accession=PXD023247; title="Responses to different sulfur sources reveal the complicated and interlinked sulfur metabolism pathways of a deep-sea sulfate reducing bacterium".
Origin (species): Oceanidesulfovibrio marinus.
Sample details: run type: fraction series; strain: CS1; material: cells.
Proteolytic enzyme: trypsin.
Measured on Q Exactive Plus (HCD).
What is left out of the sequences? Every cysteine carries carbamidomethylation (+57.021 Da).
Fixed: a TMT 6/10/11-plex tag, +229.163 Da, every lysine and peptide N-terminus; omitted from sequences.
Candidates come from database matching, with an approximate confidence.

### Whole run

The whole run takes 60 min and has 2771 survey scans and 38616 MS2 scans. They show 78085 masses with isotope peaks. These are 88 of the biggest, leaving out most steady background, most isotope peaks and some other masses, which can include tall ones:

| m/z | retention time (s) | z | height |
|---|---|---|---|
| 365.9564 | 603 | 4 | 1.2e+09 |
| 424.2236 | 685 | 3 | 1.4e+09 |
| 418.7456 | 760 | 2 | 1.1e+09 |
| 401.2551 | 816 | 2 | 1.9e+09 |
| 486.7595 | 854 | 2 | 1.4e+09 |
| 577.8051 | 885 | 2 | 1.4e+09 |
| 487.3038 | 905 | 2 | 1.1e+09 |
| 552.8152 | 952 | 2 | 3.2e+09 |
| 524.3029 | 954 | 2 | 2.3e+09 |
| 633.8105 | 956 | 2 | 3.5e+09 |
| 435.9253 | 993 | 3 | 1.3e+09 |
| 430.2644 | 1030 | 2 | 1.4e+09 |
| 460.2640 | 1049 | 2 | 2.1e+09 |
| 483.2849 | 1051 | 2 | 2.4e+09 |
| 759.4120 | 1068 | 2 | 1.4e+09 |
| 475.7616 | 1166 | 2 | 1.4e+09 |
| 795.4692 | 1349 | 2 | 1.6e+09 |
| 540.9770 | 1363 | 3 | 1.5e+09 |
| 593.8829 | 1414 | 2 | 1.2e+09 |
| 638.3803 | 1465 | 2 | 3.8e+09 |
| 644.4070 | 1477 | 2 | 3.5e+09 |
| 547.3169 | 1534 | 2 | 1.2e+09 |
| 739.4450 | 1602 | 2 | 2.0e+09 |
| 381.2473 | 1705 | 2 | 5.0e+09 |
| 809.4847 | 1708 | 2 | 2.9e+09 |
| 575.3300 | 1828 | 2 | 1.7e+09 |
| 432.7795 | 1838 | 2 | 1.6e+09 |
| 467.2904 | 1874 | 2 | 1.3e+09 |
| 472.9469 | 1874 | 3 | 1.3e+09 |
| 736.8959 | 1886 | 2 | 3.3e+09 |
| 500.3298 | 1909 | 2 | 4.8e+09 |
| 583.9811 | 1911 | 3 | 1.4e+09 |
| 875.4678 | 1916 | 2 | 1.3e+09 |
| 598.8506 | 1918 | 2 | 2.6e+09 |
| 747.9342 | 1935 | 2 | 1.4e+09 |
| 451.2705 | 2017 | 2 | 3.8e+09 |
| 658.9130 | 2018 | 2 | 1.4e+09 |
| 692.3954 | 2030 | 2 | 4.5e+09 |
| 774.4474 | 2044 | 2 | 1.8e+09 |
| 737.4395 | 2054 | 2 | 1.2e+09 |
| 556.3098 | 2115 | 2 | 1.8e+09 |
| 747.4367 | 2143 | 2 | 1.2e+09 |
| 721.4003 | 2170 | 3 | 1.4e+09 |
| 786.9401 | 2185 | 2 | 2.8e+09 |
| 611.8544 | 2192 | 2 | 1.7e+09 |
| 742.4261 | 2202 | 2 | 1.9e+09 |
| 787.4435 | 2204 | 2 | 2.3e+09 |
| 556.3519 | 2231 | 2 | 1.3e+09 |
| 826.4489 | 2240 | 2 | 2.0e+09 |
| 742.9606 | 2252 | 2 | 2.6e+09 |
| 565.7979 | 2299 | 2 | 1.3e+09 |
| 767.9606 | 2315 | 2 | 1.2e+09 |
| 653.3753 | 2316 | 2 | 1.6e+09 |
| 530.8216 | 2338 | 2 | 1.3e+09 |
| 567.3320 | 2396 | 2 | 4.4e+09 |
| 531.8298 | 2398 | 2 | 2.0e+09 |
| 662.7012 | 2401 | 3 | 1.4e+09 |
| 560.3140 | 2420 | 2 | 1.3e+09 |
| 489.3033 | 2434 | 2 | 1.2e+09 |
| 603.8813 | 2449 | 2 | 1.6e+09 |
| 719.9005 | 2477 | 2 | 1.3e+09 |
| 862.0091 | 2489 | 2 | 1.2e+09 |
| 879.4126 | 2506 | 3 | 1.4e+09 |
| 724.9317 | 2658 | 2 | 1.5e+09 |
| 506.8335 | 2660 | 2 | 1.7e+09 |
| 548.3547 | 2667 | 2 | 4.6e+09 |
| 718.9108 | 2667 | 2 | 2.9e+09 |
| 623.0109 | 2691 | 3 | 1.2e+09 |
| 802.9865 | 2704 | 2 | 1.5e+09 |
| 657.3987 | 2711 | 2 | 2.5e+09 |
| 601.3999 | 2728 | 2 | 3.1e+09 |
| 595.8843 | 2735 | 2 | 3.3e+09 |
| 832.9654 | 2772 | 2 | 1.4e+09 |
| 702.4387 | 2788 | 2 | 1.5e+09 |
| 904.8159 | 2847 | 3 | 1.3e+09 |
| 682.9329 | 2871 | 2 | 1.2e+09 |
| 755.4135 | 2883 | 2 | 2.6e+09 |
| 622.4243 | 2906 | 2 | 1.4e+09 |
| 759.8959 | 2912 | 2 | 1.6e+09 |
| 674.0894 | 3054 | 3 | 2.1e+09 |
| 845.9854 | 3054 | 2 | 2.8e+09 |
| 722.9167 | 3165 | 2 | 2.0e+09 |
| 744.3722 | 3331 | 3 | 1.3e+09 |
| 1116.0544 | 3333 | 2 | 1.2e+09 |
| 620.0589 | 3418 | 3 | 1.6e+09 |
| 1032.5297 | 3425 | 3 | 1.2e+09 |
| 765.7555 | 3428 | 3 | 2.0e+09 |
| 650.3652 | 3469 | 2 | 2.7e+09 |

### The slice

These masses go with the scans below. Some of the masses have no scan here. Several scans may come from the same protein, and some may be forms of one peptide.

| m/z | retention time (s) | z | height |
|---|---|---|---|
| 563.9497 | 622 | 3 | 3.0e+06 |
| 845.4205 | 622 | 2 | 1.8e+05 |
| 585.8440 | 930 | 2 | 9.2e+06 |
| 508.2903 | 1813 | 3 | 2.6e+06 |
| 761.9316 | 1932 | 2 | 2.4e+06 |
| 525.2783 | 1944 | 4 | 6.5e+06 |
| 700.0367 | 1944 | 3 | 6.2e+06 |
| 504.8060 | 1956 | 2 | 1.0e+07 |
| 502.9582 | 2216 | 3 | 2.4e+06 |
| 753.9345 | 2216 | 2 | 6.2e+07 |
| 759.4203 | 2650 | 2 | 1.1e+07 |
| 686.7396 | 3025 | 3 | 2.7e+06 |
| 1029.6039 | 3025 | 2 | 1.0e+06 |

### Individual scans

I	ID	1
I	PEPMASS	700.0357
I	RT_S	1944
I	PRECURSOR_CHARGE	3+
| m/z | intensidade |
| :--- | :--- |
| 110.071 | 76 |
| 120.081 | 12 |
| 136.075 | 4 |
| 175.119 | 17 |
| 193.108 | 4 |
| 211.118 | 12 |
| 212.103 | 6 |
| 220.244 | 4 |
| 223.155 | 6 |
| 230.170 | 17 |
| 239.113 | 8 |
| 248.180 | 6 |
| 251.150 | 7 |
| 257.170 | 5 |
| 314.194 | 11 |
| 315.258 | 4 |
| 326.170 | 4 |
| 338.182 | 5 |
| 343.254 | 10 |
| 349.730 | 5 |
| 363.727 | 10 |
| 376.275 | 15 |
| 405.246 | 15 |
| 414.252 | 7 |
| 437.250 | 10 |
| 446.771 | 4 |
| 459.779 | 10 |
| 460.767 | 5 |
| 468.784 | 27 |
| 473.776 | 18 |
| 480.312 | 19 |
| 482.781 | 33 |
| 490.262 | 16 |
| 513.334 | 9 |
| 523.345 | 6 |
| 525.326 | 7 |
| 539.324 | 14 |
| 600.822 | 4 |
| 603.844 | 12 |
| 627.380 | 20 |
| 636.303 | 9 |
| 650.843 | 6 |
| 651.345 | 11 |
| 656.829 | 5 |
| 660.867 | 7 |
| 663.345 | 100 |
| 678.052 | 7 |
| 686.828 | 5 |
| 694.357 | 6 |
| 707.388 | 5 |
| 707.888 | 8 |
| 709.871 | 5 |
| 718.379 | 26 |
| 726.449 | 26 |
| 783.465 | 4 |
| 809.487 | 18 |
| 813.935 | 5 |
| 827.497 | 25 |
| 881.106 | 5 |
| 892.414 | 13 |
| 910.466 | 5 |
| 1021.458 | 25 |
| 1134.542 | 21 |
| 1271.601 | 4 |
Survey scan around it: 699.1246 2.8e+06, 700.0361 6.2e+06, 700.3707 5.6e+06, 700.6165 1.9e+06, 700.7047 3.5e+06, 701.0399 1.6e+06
Ion assignments:
| m/z | ion |
|---|---|
| 175.119 | y1 |
| 338.182 | y2 |
| 437.250 | y3 |
| 663.345 | y5 |
| 892.414 | y7 |
| 1021.458 | y8 |
| 1134.542 | y9 |
| 1271.601 | y10 |
| 636.303 | y10(2+) |
| 686.828 | y11(2+) |
| 343.254 | b1 |
| 480.312 | b2 |
| 627.380 | b3 |
| 314.194 | b3(2+) |
| 726.449 | b4 |
| 363.727 | b4(2+) |
| 827.497 | b5 |
| 414.252 | b5(2+) |
| 482.781 | b6(2+) |
| 539.324 | b7(2+) |
| 603.844 | b8(2+) |
| 660.867 | b9(2+) |
| 718.379 | b10(2+) |
| 809.487 | b5-18 |
| 405.246 | b5-18(2+) |
| 473.776 | b6-18(2+) |
| 709.871 | b10-17(2+) |
| 315.258 | a1 |
| 694.357 | precursor-17(3+) |
| 211.118 | internal TH-28 |
| 223.155 | internal HL-28 |
| 239.113 | internal TH |
| 251.150 | internal HL |
| 326.170 | internal PEV |
| 110.071 | imm(H) |
| 120.081 | imm(F) |
| 136.075 | imm(Y) |
| 230.170 | cleaved tag |
Sequences that fit:
* LHFVTHLENDPEVYR	near certain, 99%

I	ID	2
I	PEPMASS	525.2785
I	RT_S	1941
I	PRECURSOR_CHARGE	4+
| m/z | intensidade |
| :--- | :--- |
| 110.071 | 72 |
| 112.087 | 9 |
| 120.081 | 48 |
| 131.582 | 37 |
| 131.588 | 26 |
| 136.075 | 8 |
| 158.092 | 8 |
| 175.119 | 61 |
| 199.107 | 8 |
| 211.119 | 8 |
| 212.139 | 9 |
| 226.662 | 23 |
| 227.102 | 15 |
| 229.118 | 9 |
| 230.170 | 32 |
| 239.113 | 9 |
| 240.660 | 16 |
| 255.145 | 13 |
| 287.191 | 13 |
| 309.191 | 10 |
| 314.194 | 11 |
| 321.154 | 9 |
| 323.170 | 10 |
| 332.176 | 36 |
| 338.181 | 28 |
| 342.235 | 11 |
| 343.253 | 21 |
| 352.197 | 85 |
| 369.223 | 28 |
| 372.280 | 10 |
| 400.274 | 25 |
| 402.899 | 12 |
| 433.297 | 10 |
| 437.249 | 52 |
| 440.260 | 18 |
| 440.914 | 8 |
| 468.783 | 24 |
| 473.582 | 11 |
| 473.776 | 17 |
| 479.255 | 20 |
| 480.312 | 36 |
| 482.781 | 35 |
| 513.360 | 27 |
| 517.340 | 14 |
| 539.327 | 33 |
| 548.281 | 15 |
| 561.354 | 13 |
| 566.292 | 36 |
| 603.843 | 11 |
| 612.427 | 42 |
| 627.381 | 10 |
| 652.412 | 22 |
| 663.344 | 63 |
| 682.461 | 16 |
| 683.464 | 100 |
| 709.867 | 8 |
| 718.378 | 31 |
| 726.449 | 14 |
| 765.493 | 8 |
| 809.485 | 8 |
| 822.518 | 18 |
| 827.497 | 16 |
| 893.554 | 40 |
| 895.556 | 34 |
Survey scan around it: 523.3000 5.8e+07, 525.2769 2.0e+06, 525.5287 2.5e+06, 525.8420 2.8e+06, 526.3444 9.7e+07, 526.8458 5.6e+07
Same neutral mass as scan 1, in a different charge state and at about the same time. Shared peaks include scan 1's b6(2+), b7(2+), b8(2+), b10(2+), y1, y2, y3 and y5.
Ion assignments:
| m/z | ion |
|---|---|
| 175.119 | y1 |
| 338.181 | y2 |
| 437.249 | y3 |
| 566.292 | y4 |
| 663.344 | y5 |
| 332.176 | y5(2+) |
| 343.253 | b1 |
| 480.312 | b2 |
| 240.660 | b2(2+) |
| 627.381 | b3 |
| 314.194 | b3(2+) |
| 726.449 | b4 |
| 827.497 | b5 |
| 482.781 | b6(2+) |
| 539.327 | b7(2+) |
| 603.843 | b8(2+) |
| 402.899 | b8(3+) |
| 440.914 | b9(3+) |
| 718.378 | b10(2+) |
| 479.255 | b10(3+) |
| 158.092 | y1-17 |
| 321.154 | y2-17 |
| 548.281 | y4-18 |
| 323.170 | y5-18(2+) |
| 809.485 | b5-18 |
| 473.776 | b6-18(2+) |
| 709.867 | b10-17(2+) |
| 199.107 | internal PE-28 |
| 211.119 | internal TH-28 |
| 227.102 | internal PE |
| 229.118 | internal EV |
| 239.113 | internal TH |
| 352.197 | internal THL |
| 110.071 | imm(H) |
| 112.087 | imm(R-17) |
| 120.081 | imm(F) |
| 136.075 | imm(Y) |
| 230.170 | cleaved tag |
Sequences that fit:
* LHFVTHLENDPEVYR	near certain, 99%

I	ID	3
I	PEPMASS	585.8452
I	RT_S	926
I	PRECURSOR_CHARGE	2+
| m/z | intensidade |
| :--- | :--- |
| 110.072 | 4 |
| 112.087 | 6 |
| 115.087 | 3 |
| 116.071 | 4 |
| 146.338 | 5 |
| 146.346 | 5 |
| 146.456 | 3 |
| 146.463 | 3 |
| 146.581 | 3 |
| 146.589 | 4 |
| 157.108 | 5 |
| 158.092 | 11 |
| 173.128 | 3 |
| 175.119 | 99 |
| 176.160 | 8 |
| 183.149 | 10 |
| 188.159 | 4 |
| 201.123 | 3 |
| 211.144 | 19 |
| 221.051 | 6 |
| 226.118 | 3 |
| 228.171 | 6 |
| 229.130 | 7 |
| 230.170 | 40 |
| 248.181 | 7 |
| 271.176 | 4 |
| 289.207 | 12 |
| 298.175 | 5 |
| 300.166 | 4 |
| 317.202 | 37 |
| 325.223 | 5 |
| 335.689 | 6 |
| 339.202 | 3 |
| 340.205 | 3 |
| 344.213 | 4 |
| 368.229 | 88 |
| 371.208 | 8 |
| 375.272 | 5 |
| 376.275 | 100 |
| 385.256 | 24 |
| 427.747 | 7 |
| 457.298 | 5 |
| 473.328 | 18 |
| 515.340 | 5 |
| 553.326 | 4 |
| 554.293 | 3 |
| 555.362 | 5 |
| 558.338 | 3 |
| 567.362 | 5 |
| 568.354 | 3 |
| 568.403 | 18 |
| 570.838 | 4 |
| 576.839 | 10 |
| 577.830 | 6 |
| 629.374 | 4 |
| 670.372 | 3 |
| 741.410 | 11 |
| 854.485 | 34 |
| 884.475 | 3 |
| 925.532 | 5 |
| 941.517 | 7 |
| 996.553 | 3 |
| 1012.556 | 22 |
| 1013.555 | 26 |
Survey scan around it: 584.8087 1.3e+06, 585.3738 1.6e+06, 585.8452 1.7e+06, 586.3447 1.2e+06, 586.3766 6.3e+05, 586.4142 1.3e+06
Ion assignments:
| m/z | ion |
|---|---|
| 175.119 | y1 |
| 558.338 | y6 |
| 629.374 | y7 |
| 427.747 | y9(2+) |
| 317.202 | b1 |
| 670.372 | b5 |
| 741.410 | b6 |
| 925.532 | b8 |
| 157.108 | y1-18 |
| 158.092 | y1-17 |
| 229.130 | y2-17 |
| 300.166 | y3-17 |
| 289.207 | a1 |
| 576.839 | precursor-18(2+) |
| 112.087 | imm(R-17) |
| 230.170 | cleaved tag |
Sequences that fit:
* SPQAGALAAR	near certain, 99%

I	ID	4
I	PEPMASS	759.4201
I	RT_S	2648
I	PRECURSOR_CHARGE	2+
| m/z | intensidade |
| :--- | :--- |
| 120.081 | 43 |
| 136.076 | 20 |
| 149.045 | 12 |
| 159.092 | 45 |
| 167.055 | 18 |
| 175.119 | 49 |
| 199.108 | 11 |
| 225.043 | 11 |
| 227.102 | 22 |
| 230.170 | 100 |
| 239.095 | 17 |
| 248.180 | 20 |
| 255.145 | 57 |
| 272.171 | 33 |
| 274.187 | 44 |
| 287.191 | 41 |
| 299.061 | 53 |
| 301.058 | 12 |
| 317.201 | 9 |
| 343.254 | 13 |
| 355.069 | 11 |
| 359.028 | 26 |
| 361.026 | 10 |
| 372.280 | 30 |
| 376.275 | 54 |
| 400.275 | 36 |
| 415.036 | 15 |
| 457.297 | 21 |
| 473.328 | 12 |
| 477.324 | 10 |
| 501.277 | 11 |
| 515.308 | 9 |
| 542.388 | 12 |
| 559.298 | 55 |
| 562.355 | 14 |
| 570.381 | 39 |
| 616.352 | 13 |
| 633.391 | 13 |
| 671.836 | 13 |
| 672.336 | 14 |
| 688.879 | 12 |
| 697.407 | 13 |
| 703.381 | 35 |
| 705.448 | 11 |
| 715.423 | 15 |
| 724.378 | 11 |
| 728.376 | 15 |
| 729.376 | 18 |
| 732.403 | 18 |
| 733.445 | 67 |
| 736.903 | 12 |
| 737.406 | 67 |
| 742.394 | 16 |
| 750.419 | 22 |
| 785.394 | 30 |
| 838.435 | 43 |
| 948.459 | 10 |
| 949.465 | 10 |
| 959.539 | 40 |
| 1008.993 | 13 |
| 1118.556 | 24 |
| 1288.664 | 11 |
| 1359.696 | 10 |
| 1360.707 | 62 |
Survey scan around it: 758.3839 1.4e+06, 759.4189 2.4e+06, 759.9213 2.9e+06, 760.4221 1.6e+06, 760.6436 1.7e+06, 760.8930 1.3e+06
Ion assignments:
| m/z | ion |
|---|---|
| 175.119 | y1 |
| 272.171 | y2 |
| 559.298 | y4 |
| 785.394 | y6 |
| 948.459 | y7 |
| 1118.556 | y9 |
| 287.191 | b1 |
| 400.275 | b2 |
| 457.297 | b3 |
| 570.381 | b4 |
| 733.445 | b5 |
| 959.539 | b7 |
| 255.145 | y2-17 |
| 372.280 | a2 |
| 542.388 | a4 |
| 705.448 | a5 |
| 750.419 | precursor-18(2+) |
| 136.076 | imm(Y) |
| 159.092 | imm(W) |
| 230.170 | cleaved tag |
| 949.465 | y7 isotope |
Sequences that fit:
* GIGLYPEWTPR	near certain, 99%

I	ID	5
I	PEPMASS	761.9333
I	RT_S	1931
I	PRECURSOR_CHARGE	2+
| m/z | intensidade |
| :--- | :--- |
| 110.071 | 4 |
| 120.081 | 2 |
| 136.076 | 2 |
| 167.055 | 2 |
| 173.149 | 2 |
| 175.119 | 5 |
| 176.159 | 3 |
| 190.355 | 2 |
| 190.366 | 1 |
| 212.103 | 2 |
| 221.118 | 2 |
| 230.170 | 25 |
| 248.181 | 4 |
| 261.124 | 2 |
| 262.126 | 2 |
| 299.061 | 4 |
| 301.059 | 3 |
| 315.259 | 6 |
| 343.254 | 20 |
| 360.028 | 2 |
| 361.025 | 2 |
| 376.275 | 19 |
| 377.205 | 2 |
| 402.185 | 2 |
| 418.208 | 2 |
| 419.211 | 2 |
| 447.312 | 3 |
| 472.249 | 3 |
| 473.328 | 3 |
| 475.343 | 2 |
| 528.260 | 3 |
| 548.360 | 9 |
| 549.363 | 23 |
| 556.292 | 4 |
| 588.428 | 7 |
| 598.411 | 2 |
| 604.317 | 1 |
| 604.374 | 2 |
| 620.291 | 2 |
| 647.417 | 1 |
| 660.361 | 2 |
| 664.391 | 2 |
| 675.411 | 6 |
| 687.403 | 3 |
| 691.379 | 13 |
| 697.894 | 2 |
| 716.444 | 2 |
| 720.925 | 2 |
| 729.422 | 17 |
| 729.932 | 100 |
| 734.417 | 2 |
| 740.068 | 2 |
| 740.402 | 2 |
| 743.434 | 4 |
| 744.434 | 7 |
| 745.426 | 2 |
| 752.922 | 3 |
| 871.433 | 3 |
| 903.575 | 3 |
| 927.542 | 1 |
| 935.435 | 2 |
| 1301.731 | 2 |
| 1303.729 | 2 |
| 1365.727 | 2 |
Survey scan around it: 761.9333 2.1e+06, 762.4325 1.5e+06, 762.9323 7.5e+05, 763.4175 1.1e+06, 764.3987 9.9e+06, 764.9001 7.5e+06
Ion assignments:
| m/z | ion |
|---|---|
| 376.275 | y1 |
| 475.343 | y2 |
| 588.428 | y3 |
| 903.575 | y6 |
| 377.205 | b1 |
| 620.291 | b3 |
| 935.435 | b6 |
| 556.292 | b3-64 |
| 871.433 | b6-64 |
| 729.932 | precursor-64(2+) |
| 752.922 | precursor-18(2+) |
| 230.170 | cleaved tag |
Sequences that fit:
* M[Oxidation]QDTVDLVK	very likely, 90%

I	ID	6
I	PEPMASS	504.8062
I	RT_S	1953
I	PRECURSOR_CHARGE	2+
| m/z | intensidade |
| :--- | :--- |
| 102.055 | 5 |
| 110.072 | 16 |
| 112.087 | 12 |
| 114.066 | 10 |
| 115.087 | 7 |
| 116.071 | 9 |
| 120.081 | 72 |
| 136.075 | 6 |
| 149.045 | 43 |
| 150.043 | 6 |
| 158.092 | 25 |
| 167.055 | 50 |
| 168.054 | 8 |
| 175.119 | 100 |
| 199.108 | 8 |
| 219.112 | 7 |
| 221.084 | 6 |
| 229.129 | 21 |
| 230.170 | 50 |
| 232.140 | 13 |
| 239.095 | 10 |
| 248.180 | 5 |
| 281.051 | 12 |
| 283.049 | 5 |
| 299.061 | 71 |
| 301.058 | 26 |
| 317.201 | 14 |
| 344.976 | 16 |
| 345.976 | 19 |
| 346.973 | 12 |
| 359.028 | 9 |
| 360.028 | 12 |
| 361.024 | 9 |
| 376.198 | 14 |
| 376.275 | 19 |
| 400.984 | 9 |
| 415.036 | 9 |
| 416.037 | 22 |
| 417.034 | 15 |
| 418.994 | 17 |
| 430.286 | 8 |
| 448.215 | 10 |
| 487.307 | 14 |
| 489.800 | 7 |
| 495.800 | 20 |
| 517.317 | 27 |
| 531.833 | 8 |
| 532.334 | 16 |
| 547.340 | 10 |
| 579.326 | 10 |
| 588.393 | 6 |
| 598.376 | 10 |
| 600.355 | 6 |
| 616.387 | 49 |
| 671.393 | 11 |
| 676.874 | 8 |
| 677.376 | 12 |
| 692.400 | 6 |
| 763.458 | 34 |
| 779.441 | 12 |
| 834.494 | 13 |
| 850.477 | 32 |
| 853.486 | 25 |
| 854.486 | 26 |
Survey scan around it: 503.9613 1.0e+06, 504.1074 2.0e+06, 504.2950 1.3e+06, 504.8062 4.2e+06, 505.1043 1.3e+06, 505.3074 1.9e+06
Ion assignments:
| m/z | ion |
|---|---|
| 175.119 | y1 |
| 579.326 | y5 |
| 692.400 | y6 |
| 317.201 | b1 |
| 430.286 | b2 |
| 517.317 | b3 |
| 616.387 | b4 |
| 763.458 | b5 |
| 834.494 | b6 |
| 158.092 | y1-17 |
| 229.129 | y2-17 |
| 376.198 | y3-17 |
| 598.376 | b4-18 |
| 588.393 | a4 |
| 495.800 | precursor-18(2+) |
| 112.087 | imm(R-17) |
| 120.081 | imm(F) |
| 230.170 | cleaved tag |
Sequences that fit:
* SLSVFAR	near certain, 98%

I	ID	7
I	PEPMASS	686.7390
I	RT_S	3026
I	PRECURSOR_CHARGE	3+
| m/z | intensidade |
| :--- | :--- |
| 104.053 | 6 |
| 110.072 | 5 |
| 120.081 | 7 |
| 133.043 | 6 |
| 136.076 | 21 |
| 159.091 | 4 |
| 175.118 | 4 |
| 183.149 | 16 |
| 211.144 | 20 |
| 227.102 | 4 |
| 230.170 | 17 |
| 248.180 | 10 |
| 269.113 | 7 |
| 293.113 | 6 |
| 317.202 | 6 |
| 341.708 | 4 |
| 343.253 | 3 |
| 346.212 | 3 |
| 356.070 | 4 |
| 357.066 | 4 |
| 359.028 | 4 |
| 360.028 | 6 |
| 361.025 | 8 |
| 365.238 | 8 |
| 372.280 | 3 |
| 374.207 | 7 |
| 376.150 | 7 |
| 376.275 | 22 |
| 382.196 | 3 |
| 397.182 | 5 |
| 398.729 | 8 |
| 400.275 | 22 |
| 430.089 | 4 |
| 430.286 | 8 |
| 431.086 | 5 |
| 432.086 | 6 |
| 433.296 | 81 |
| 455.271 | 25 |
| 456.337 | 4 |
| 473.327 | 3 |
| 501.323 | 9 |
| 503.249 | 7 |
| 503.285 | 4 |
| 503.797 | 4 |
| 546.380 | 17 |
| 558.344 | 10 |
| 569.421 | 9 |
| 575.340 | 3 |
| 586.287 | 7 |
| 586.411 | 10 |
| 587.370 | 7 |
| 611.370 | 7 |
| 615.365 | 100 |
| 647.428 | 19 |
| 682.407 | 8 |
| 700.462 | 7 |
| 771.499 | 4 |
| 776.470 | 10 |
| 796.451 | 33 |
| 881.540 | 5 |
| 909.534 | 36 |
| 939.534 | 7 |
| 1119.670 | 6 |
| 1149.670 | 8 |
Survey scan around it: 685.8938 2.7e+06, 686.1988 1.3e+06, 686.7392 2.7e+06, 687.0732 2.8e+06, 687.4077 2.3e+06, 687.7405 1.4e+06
Ion assignments:
| m/z | ion |
|---|---|
| 376.275 | y1 |
| 433.296 | y2 |
| 546.380 | y3 |
| 647.428 | y4 |
| 776.470 | y5 |
| 939.534 | y6 |
| 1149.670 | y8 |
| 575.340 | y8(2+) |
| 400.275 | b2 |
| 611.370 | b5 |
| 682.407 | b6 |
| 796.451 | b7 |
| 909.534 | b8 |
| 1119.670 | b10 |
| 372.280 | a2 |
| 881.540 | a8 |
| 183.149 | internal IP-28 |
| 211.144 | internal IP |
| 293.113 | internal YE |
| 374.207 | internal PLY |
| 397.182 | internal PGGAN |
| 503.249 | internal PLYE |
| 136.076 | imm(Y) |
| 230.170 | cleaved tag |
Sequences that fit:
* GIPGGANLPLYETLGK	near certain, 99%

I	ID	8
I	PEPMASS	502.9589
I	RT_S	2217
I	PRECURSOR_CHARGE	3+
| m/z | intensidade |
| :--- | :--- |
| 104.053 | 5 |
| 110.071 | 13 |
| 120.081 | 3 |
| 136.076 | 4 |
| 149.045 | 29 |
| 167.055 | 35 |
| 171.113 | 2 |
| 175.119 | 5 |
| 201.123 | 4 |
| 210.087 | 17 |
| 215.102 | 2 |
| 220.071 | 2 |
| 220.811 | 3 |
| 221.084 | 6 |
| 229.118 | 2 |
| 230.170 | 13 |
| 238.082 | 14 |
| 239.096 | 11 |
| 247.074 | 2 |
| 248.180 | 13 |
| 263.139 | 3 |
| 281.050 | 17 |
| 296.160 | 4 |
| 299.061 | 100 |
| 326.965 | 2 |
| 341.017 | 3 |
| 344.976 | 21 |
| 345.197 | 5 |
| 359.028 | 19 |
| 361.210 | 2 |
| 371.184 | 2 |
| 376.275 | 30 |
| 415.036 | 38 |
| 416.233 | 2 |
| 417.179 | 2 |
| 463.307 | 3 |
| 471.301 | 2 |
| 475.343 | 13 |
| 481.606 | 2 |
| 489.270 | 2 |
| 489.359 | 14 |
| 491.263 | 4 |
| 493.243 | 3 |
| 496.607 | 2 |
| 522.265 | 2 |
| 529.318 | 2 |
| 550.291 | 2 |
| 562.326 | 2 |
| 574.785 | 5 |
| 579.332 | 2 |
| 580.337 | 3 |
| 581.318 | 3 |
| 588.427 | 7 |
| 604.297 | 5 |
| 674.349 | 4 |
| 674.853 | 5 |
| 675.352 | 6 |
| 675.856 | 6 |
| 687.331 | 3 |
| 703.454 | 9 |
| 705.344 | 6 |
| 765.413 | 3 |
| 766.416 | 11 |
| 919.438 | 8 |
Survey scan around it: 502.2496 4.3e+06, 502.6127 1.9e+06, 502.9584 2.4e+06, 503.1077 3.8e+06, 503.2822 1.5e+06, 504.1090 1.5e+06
Compared with scan 5, the neutral mass is about 16.00 Da lighter. Shared peaks include scan 5's y1, y2 and y3. Shifted by that mass: scan 5's b1 to 361.210, b3 to 604.297, b6 to 919.438.
Ion assignments:
| m/z | ion |
|---|---|
| 376.275 | y1 |
| 475.343 | y2 |
| 588.427 | y3 |
| 703.454 | y4 |
| 361.210 | b1 |
| 489.270 | b2 |
| 604.297 | b3 |
| 705.344 | b4 |
| 919.438 | b6 |
| 687.331 | b4-18 |
| 104.053 | imm(M) |
| 230.170 | cleaved tag |
Sequences that fit:
* MQDTVDLVK	near certain, 99%

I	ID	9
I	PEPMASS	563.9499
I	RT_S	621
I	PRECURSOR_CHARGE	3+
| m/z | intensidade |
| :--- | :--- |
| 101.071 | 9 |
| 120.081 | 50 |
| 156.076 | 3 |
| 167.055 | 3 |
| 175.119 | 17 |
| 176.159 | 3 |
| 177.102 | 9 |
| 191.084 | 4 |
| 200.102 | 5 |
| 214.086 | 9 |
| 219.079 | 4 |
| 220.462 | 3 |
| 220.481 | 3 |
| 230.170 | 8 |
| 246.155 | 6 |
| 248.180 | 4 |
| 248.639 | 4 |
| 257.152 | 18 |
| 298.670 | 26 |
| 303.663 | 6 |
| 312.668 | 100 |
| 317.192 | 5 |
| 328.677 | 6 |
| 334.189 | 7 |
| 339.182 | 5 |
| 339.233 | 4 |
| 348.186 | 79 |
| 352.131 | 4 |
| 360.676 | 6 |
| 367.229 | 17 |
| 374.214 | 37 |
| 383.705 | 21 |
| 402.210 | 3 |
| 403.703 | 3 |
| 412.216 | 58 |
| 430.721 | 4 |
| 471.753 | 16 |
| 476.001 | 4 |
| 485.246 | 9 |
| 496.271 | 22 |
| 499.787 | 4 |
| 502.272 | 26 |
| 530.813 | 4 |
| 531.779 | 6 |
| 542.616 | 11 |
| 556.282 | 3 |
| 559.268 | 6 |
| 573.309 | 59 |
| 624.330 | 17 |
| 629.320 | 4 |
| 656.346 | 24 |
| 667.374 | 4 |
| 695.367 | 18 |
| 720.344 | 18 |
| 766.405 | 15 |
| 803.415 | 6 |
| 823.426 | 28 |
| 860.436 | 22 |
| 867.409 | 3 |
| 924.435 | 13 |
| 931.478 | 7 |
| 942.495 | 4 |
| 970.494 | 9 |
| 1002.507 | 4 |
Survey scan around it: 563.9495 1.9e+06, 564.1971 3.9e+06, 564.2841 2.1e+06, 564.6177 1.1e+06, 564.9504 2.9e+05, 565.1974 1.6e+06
Ion assignments:
| m/z | ion |
|---|---|
| 175.119 | y1 |
| 246.155 | y2 |
| 317.192 | y3 |
| 374.214 | y4 |
| 502.272 | y5 |
| 573.309 | y6 |
| 720.344 | y7 |
| 360.676 | y7(2+) |
| 867.409 | y8 |
| 924.435 | y9 |
| 367.229 | b1 |
| 496.271 | b2 |
| 248.639 | b2(2+) |
| 624.330 | b3 |
| 312.668 | b3(2+) |
| 695.367 | b4 |
| 348.186 | b4(2+) |
| 766.405 | b5 |
| 383.705 | b5(2+) |
| 823.426 | b6 |
| 412.216 | b6(2+) |
| 970.494 | b7 |
| 559.268 | b8(2+) |
| 485.246 | y5-17 |
| 556.282 | y6-17 |
| 656.346 | y7-64 |
| 328.677 | y7-64(2+) |
| 803.415 | y8-64 |
| 860.436 | y9-64 |
| 931.478 | y10-64 |
| 1002.507 | y11-64 |
| 303.663 | b3-18(2+) |
| 339.182 | b4-18(2+) |
| 403.703 | b6-17(2+) |
| 339.233 | a1 |
| 667.374 | a4 |
| 942.495 | a7 |
| 542.616 | precursor-64(3+) |
| 191.084 | internal M[Oxidation]A-28 |
| 200.102 | internal QA |
| 219.079 | internal M[Oxidation]A |
| 352.131 | internal GFM[Oxidation] |
| 101.071 | imm(Q) |
| 120.081 | imm(F) |
| 230.170 | cleaved tag |
Sequences that fit:
* HEQAAGFM[Oxidation]AQGAAR	near certain, 99%

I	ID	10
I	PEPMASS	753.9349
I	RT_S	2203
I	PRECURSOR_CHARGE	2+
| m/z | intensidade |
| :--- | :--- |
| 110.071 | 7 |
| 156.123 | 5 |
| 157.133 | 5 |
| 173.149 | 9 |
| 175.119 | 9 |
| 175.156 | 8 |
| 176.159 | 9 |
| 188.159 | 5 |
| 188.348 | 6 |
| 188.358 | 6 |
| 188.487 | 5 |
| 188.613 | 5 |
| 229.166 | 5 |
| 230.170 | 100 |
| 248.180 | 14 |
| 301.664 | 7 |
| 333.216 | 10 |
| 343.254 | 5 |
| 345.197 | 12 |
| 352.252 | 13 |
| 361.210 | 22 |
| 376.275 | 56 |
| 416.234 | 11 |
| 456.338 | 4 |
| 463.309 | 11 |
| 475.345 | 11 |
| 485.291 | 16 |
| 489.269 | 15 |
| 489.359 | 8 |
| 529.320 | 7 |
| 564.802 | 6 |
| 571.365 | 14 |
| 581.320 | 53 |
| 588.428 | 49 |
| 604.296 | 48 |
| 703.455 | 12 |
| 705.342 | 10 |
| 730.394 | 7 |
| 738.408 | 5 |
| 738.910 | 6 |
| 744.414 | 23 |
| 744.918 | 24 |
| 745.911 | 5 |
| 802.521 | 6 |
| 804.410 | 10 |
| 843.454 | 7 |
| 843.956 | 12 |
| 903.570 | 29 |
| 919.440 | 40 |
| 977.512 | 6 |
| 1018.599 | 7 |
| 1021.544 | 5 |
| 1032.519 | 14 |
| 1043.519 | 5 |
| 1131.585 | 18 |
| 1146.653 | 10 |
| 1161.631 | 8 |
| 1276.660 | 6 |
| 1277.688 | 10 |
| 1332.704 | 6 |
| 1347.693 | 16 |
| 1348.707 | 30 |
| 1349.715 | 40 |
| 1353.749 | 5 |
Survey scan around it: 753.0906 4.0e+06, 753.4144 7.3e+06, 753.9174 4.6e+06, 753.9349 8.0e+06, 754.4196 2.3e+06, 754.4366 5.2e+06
The same neutral mass as scan 8, in a different charge state and at about the same time. Recurring here: scan 8's b2, b3, b4, b6, y1, y2, y3 and y4.
Ion assignments:
| m/z | ion |
|---|---|
| 376.275 | y1 |
| 475.345 | y2 |
| 588.428 | y3 |
| 703.455 | y4 |
| 802.521 | y5 |
| 903.570 | y6 |
| 1018.599 | y7 |
| 1146.653 | y8 |
| 361.210 | b1 |
| 489.269 | b2 |
| 604.296 | b3 |
| 705.342 | b4 |
| 804.410 | b5 |
| 919.440 | b6 |
| 1032.519 | b7 |
| 1131.585 | b8 |
| 333.216 | a1 |
| 230.170 | cleaved tag |
Sequences that fit:
* MQDTVDLVK	near certain, 99%

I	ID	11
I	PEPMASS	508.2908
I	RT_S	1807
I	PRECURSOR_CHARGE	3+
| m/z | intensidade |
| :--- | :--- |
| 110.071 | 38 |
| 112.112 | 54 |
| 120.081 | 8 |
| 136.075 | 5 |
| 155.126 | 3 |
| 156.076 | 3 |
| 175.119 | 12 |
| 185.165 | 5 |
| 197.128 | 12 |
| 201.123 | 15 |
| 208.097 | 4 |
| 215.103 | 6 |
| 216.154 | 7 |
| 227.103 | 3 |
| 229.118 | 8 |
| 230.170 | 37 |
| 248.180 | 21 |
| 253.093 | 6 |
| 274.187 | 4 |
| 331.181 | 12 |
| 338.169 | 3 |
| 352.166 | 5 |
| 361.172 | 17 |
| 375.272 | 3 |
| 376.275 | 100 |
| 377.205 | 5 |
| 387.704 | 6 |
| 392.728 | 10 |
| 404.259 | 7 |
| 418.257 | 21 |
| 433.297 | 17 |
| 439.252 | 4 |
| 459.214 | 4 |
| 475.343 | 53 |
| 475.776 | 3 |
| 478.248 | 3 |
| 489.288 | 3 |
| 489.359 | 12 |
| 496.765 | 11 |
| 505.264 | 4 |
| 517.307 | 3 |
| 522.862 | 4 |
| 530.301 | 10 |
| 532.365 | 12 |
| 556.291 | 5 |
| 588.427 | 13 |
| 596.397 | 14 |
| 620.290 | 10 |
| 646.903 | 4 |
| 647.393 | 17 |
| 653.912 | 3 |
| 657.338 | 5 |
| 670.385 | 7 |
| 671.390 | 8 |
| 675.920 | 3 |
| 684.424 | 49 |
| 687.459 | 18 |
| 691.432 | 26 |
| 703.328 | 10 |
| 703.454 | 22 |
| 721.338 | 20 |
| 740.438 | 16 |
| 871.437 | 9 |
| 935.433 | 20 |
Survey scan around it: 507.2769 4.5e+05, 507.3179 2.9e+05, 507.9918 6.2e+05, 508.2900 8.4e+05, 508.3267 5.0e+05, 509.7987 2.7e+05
Same neutral mass as scan 5, in a different charge state, but 2 min earlier. Recurring here: scan 5's b1, b3, b6, y1, y2 and y3.
Ion assignments:
| m/z | ion |
|---|---|
| 376.275 | y1 |
| 475.343 | y2 |
| 588.427 | y3 |
| 703.454 | y4 |
| 377.205 | b1 |
| 505.264 | b2 |
| 620.290 | b3 |
| 721.338 | b4 |
| 935.433 | b6 |
| 556.291 | b3-64 |
| 657.338 | b4-64 |
| 703.328 | b4-18 |
| 871.437 | b6-64 |
| 230.170 | cleaved tag |
Sequences that fit:
* M[Oxidation]QDTVDLVK	near certain, 99%

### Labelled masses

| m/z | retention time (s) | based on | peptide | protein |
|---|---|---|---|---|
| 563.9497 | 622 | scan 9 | HEQAAGFM[Oxidation]AQGAAR | ilvB |
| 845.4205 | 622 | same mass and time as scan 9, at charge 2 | HEQAAGFM[Oxidation]AQGAAR | ilvB |
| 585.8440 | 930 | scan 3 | SPQAGALAAR | ilvB |
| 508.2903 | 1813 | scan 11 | M[Oxidation]QDTVDLVK | Methionine synthase (A0ABX6NCH0) |
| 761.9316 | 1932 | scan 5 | M[Oxidation]QDTVDLVK | Methionine synthase (A0ABX6NCH0) |
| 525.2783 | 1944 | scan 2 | LHFVTHLENDPEVYR | Glycosyltransferase family 1 protein (A0A6P1ZP45) |
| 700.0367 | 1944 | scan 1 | LHFVTHLENDPEVYR | Glycosyltransferase family 1 protein (A0A6P1ZP45) |
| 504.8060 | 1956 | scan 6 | SLSVFAR | Glycosyltransferase family 1 protein (A0A6P1ZP45) |
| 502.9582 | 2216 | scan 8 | MQDTVDLVK | Methionine synthase (A0ABX6NCH0) |
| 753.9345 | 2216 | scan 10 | MQDTVDLVK | Methionine synthase (A0ABX6NCH0) |
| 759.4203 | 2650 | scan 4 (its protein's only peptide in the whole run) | GIGLYPEWTPR | Peptidase M15 (A0ABX6NA42) (rests on one peptide) |
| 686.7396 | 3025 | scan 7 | GIPGGANLPLYETLGK | ilvB |
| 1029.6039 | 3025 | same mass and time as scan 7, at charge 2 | GIPGGANLPLYETLGK | ilvB |

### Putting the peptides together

- Scans 1, 2 and 6: 2 peptides of Glycosyltransferase family 1 protein (DQK91_05445, A0A6P1ZP45). These scans cover residues 18-24 and 38-52 of its 343 residues.
- Scans 3, 7 and 9: 3 peptides of Acetolactate synthase (ilvB, A0ABX6NKT4). These scans cover residues 31-46, 57-70 and 227-236 of its 568 residues.